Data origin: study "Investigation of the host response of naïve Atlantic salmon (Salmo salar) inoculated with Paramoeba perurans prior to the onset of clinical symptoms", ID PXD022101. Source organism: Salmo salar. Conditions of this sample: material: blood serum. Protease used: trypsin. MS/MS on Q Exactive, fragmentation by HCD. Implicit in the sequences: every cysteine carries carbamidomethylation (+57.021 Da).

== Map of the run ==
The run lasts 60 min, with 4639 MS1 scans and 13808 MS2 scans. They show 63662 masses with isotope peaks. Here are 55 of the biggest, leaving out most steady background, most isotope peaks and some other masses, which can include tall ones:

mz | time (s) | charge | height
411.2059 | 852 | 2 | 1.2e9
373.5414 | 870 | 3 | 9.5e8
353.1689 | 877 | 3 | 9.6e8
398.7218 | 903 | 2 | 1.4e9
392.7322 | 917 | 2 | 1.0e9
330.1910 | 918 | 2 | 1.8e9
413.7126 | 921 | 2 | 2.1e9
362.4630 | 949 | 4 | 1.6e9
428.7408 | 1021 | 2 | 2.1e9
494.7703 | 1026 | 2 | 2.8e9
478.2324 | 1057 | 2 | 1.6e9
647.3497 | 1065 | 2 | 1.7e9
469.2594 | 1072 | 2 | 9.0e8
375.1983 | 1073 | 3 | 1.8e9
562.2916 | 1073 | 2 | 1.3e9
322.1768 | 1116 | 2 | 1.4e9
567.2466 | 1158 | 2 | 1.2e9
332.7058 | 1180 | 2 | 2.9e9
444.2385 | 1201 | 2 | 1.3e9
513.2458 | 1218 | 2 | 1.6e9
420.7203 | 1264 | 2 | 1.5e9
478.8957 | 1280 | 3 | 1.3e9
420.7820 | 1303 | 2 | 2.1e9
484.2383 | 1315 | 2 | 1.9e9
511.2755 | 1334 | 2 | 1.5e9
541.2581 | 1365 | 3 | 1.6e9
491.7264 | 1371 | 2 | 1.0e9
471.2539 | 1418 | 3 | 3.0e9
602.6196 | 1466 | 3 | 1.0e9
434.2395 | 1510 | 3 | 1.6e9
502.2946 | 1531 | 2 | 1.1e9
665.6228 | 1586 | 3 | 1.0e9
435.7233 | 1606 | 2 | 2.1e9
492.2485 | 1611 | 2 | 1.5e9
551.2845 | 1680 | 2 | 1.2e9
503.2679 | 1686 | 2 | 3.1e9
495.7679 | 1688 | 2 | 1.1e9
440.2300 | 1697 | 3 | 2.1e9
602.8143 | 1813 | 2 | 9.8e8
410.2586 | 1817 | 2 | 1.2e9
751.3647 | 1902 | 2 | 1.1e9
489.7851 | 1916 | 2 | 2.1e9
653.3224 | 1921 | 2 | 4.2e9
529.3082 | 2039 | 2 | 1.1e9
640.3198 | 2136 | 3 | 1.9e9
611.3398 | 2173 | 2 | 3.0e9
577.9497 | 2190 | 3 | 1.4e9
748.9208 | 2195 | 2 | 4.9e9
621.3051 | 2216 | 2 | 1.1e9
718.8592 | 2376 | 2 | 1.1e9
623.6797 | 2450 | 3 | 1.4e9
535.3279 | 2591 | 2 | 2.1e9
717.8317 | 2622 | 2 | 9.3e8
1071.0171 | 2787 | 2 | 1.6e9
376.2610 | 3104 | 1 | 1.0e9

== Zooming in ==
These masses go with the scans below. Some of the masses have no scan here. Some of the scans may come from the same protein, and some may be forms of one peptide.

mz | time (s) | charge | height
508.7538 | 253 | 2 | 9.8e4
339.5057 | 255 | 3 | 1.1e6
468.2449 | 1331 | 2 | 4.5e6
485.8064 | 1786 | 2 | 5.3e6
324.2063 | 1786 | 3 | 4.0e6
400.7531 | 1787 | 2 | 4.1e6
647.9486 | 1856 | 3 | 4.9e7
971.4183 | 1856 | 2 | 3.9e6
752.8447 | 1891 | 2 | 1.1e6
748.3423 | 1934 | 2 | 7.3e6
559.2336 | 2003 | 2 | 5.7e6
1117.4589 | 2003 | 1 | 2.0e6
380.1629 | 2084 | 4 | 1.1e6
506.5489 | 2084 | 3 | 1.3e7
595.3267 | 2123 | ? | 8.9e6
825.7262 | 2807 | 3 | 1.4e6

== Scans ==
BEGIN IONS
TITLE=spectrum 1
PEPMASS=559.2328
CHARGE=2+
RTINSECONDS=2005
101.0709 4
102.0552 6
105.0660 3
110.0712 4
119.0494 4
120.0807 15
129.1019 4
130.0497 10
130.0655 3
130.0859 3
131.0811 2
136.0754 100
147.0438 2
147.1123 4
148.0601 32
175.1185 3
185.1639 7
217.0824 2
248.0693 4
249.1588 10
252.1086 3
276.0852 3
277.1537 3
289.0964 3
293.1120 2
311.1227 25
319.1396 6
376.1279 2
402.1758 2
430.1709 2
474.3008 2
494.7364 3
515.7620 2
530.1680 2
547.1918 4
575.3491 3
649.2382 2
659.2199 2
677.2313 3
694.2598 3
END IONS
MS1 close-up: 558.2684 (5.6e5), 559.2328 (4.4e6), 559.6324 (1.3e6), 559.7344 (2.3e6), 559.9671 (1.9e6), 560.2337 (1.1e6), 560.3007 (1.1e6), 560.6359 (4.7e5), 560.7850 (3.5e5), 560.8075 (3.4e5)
Putative peptide: SCQNGFLYE [confident, 99%]
Source protein: Nucleoside diphosphate kinase (NDKA, B5XCJ8)
Peak identities:
Q immonium	101.0709
E immonium	102.0552
F immonium	120.0807
y1-H2O	130.0497
Y immonium	136.0754
y1	148.0601
b2	248.0693
internal LY-CO	249.1588
internal LY	277.1537
internal CQ	289.0964
y2-H2O	293.1120
y2	311.1227
internal NGF	319.1396
b3	376.1279
b5-NH3	530.1680
b5	547.1918
b6-NH3	677.2313
b6	694.2598

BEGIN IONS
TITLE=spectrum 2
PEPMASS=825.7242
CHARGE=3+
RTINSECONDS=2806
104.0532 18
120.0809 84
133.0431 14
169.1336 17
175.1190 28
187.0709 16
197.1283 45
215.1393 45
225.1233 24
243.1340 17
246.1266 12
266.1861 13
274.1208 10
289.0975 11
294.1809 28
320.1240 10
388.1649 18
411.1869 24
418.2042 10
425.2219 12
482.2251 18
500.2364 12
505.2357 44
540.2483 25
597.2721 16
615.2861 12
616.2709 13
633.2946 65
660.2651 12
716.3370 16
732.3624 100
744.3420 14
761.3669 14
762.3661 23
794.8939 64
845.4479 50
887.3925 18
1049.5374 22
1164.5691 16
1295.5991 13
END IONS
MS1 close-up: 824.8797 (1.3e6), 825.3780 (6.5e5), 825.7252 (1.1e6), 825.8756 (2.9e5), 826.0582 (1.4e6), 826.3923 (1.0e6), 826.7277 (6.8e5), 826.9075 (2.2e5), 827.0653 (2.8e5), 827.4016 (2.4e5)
Putative peptide: unassigned

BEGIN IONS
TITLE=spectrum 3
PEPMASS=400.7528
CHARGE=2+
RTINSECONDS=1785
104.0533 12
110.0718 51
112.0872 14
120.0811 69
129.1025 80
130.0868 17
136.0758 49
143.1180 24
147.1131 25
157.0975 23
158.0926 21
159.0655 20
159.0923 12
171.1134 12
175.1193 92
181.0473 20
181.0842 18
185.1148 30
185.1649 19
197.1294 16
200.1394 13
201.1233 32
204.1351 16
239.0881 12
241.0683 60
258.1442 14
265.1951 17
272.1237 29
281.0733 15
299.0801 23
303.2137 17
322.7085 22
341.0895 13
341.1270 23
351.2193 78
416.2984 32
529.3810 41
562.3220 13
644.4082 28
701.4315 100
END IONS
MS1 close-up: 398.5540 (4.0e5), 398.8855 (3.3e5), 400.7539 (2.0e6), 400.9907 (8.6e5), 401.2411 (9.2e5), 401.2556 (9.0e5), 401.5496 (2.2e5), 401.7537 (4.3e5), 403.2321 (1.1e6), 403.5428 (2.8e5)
Putative peptide: VGDIIKR [confident, 99%]
Source protein: Nucleoside diphosphate kinase (NDKA, B5XCJ8)
Peak identities:
R-NH3 immonium	112.0872
a2	129.1025
b2	157.0975
y1-NH3	158.0926
y1	175.1193
y4(2+)	265.1951
b3	272.1237
y2	303.2137
y5(2+)	322.7085
y6(2+)	351.2193
y3	416.2984
y4	529.3810
y5	644.4082
y6	701.4315

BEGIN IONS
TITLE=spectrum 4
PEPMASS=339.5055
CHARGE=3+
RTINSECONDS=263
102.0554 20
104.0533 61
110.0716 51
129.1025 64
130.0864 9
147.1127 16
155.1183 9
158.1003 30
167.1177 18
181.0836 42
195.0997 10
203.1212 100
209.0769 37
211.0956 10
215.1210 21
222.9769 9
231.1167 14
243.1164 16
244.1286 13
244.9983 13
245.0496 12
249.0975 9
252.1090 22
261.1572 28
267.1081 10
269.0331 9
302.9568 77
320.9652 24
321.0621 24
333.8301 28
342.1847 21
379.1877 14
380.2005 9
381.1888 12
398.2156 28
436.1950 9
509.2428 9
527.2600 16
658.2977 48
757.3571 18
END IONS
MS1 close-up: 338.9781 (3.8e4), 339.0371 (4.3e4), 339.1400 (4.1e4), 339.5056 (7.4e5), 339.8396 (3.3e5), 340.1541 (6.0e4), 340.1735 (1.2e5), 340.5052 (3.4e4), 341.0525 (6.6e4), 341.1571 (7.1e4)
Putative peptide: KMVMEHNK [confident, 99%]
Source protein: Cystein proteinase inhibitor protein salarin (salarin, Q70SU8)
Peak identities:
E immonium	102.0554
M immonium	104.0533
H immonium	110.0716
y1-H2O	129.1025
y1-NH3	130.0864
y1	147.1127
internal MV-CO	203.1212
internal MV	231.1167
b2-NH3	243.1164
y2-NH3	244.1286
internal EH-H2O	249.0975
internal HN	252.1090
y2	261.1572
internal EH	267.1081
precursor-NH3(3+)	333.8301
b3-NH3	342.1847
y6(2+)	379.1877
y3-NH3	381.1888
y3	398.2156
y7-NH3(2+)	436.1950
y4-H2O	509.2428
y4	527.2600
y5	658.2977
y6	757.3571

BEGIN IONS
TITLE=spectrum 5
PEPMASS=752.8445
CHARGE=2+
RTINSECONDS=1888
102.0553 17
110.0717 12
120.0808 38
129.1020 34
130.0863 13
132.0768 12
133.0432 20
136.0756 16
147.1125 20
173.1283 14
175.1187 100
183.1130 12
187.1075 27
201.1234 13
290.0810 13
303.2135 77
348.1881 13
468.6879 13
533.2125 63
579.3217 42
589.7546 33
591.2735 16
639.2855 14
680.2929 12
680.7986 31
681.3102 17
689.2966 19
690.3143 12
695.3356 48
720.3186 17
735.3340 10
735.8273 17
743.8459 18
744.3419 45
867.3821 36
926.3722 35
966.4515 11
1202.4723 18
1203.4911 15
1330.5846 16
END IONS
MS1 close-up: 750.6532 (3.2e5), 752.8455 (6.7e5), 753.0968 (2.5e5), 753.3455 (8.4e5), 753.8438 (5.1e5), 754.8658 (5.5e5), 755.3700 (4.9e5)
Putative peptide: none found

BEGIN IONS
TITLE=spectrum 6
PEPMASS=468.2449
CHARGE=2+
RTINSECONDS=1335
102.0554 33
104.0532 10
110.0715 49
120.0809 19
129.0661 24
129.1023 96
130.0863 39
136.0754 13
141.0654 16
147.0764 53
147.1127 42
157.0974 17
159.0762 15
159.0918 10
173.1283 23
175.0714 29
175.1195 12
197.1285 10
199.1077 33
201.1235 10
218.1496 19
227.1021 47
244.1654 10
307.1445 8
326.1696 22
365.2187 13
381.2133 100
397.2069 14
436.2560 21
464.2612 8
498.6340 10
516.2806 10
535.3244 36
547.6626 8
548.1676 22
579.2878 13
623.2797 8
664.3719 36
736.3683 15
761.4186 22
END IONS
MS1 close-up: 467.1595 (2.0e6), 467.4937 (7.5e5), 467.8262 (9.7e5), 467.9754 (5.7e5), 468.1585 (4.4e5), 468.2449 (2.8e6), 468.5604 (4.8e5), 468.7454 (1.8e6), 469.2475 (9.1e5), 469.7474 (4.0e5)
Putative peptide: SSPEVAFAK [confident, 99%]
Source protein: Protein LEG1 homolog (LOC106607754, A0A1S3S853)
Peak identities:
E immonium	102.0554
F immonium	120.0809
y1-H2O	129.1023
y1-NH3	130.0863
a2	147.0764
y1	147.1127
b2	175.0714
internal PE-CO	199.1077
y2-NH3	201.1235
y2	218.1496
internal PE	227.1021
internal PEV	326.1696
y3	365.2187
y7(2+)	381.2133
internal PEVA	397.2069
y4	436.2560
y5	535.3244
y6	664.3719
y7	761.4186

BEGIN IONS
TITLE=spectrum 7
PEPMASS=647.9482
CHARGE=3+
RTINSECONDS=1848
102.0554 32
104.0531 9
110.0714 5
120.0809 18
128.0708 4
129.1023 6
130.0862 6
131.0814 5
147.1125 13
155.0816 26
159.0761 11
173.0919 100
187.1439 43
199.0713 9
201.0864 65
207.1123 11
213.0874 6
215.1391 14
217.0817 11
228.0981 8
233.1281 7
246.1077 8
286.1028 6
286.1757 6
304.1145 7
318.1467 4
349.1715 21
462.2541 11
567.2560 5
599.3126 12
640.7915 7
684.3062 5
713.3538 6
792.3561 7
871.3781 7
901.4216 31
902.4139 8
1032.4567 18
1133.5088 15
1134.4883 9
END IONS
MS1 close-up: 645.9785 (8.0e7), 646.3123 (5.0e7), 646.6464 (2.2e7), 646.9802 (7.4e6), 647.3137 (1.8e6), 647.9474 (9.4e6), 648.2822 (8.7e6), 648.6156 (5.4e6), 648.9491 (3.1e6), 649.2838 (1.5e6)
Putative peptide: AETGSESFTMGMNHLSDK [confident, 99%]
Source protein: Cystein proteinase inhibitor protein salarin (salarin, Q70SU8)
Peak identities:
E immonium	102.0554
M immonium	104.0531
H immonium	110.0714
F immonium	120.0809
y1-H2O	129.1023
y1-NH3	130.0862
internal TG-CO	131.0814
y1	147.1125
internal TG	159.0761
a2	173.0919
internal SE-H2O	199.0713
b2	201.0864
internal SE	217.0817
internal TGS-H2O	228.0981
internal TGS	246.1077
internal SES-H2O	286.1028
internal SES	304.1145
y3	349.1715
y4	462.2541
y10(2+)	567.2560
y5	599.3126
y11(2+)	640.7915
y12(2+)	684.3062
y6	713.3538
y16(2+)	871.3781
y8	901.4216
y9	1032.4567
y10	1133.5088

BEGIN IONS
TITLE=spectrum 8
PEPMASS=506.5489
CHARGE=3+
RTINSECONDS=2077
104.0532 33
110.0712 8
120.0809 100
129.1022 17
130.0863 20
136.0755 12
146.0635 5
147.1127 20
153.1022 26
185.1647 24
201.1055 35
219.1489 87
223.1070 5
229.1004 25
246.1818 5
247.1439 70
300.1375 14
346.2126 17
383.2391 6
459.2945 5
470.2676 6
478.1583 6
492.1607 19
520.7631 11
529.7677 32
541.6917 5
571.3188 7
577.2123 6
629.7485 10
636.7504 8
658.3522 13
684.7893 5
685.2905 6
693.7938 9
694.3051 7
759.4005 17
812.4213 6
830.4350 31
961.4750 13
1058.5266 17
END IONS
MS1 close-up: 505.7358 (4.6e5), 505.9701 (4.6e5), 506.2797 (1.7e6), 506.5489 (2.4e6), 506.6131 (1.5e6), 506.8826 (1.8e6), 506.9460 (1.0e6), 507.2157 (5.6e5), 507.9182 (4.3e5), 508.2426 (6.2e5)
Putative peptide: MSYYSSPEVAFAK with a calcium ion in place of two protons (+37.947 Da); the site is not settled [possible, 40%]
Source protein: Protein LEG1 homolog (LOC106607754, A0A1S3S853), if the peptide is right
Peak identities:
M immonium	104.0532
F immonium	120.0809
y1-H2O	129.1022
y1-NH3	130.0863
Y immonium	136.0755
y1	147.1127
y12-H2O(2+)	684.7893
y6-NH3	685.2905
y12(2+)	693.7938

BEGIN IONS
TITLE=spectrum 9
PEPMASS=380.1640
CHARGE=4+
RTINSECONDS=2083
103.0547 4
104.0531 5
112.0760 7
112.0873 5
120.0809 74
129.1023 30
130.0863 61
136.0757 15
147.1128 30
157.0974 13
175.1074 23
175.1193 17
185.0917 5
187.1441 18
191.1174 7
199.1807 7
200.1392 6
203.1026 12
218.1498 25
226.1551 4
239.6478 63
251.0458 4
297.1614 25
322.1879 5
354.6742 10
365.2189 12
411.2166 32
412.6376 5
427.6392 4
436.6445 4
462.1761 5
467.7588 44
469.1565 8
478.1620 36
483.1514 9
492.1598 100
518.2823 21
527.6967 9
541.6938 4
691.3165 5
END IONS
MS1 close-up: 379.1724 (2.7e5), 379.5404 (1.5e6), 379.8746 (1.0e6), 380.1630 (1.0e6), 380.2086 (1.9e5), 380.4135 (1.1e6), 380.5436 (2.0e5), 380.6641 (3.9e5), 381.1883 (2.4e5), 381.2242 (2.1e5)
Putative peptide: MSYYSSPEVAFAK, carrying a potassium ion in place of a proton (+37.956 Da) at an undetermined site [possible, 40%]
Source protein: Protein LEG1 homolog (LOC106607754, A0A1S3S853), if the peptide is right
Peak identities:
M immonium	104.0531
F immonium	120.0809
y1-H2O	129.1023
y1-NH3	130.0863
Y immonium	136.0757
y1	147.1128
y2-H2O	200.1392
y2	218.1498
y3	365.2189

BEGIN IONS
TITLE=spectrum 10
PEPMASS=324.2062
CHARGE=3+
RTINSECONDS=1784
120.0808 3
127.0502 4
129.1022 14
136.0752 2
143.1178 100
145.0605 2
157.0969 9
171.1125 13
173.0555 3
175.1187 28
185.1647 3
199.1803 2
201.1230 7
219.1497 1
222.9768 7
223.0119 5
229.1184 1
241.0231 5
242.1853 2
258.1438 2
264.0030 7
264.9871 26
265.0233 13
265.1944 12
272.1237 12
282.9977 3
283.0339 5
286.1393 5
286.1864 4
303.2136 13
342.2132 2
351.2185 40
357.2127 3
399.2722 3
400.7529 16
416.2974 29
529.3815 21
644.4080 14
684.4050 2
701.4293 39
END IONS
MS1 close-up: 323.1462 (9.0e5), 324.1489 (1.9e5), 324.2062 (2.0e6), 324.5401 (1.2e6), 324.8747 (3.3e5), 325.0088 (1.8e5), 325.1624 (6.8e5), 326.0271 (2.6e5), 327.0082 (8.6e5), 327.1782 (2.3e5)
Relative to scan 3, the neutral mass is about 170.11 Da heavier. The two peak together, so the shorter may have broken off the longer in the ion source. Recurring here: that scan's y1, y2, y3, y4, y4(2+), y5, y6 and y6(2+).
Putative peptide: GLVGDIIKR [confident, 99%]
Source protein: Nucleoside diphosphate kinase (NDKA, B5XCJ8)
Peak identities:
internal VG-CO	129.1022
a2	143.1178
internal GD-CO	145.0605
internal VG	157.0969
b2	171.1125
internal GD	173.0555
y1	175.1187
internal DI-CO	201.1230
internal DI	229.1184
a3	242.1853
y4(2+)	265.1944
internal VGD	272.1237
internal GDI	286.1393
y2-NH3	286.1864
y2	303.2136
y6-H2O(2+)	342.2132
y6(2+)	351.2185
y3-NH3	399.2722
y7(2+)	400.7529
y3	416.2974
y4	529.3815
y5	644.4080
y6-NH3	684.4050
y6	701.4293

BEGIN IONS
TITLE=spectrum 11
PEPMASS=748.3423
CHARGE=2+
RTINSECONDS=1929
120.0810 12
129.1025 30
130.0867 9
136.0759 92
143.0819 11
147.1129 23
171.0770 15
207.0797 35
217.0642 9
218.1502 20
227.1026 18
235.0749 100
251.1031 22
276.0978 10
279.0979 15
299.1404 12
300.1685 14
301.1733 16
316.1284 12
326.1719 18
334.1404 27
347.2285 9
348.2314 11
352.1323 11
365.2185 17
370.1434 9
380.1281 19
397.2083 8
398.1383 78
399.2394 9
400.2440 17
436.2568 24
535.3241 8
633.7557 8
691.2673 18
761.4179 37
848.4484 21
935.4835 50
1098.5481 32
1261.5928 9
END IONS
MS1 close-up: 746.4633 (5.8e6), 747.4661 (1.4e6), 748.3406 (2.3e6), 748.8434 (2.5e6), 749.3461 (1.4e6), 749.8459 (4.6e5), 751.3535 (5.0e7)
Relative to scan 6, this peptide measures about 560.19 Da heavier. The peaks in common include that scan's y1, y2, y3, y4, y5 and y7.
Putative peptide: M(ox)SYYSSPEVAFAK [confident, 99%]
Source protein: Protein LEG1 homolog (LOC106607754, A0A1S3S853)
Peak identities:
F immonium	120.0810
y1-H2O	129.1025
y1-NH3	130.0867
Y immonium	136.0759
y1	147.1129
b2-CH4SO	171.0770
a2	207.0797
b2-H2O	217.0642
y2	218.1502
internal PE	227.1026
b2	235.0749
internal SY	251.1031
internal PEV	326.1719
b3-CH4SO	334.1404
y3	365.2185
a3	370.1434
b3-H2O	380.1281
internal PEVA	397.2083
b3	398.1383
y4	436.2568
y5	535.3241
y7	761.4179
y8	848.4484
y9	935.4835
y10	1098.5481

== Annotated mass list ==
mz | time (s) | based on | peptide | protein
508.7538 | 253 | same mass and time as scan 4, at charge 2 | KMVMEHNK | salarin
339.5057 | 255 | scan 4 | KMVMEHNK | salarin
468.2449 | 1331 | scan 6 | SSPEVAFAK | Protein LEG1 homolog (A0A1S3S853)
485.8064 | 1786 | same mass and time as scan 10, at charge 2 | GLVGDIIKR | NDKA
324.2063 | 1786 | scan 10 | GLVGDIIKR | NDKA
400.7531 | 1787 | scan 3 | VGDIIKR | NDKA
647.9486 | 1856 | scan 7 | AETGSESFTMGMNHLSDK | salarin
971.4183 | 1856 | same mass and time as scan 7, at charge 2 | AETGSESFTMGMNHLSDK | salarin
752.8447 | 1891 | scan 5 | no label | -
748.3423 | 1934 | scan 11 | M(ox)SYYSSPEVAFAK | Protein LEG1 homolog (A0A1S3S853)
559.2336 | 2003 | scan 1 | SCQNGFLYE | NDKA
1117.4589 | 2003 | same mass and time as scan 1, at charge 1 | SCQNGFLYE | NDKA
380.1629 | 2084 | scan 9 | MSYYSSPEVAFAK + a potassium ion in place of a proton (+37.956 Da) (site open) (only a guess) | Protein LEG1 homolog (A0A1S3S853), if the peptide is right
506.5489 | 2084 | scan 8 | MSYYSSPEVAFAK with a calcium ion in place of two protons (+37.947 Da); the site is not settled (only a guess) | Protein LEG1 homolog (A0A1S3S853), if the peptide is right
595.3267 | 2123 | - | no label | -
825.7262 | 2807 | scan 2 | no label | -

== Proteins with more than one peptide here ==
- Scans 1, 3 and 10: 3 peptides of Nucleoside diphosphate kinase (NDKA, B5XCJ8). These scans cover residues 19-27 and 144-152 of its 152 residues.
- Scans 4 and 7: 2 peptides of Cystein proteinase inhibitor protein salarin (salarin, Q70SU8). These scans cover residues 235-252 and 303-310 of its 342 residues.
- Scans 6 and 11: 2 peptides of Protein LEG1 homolog (LOC106607754, A0A1S3S853). These scans cover residues 230-242 of its 363 residues. Scans 8 and 9 may belong here too.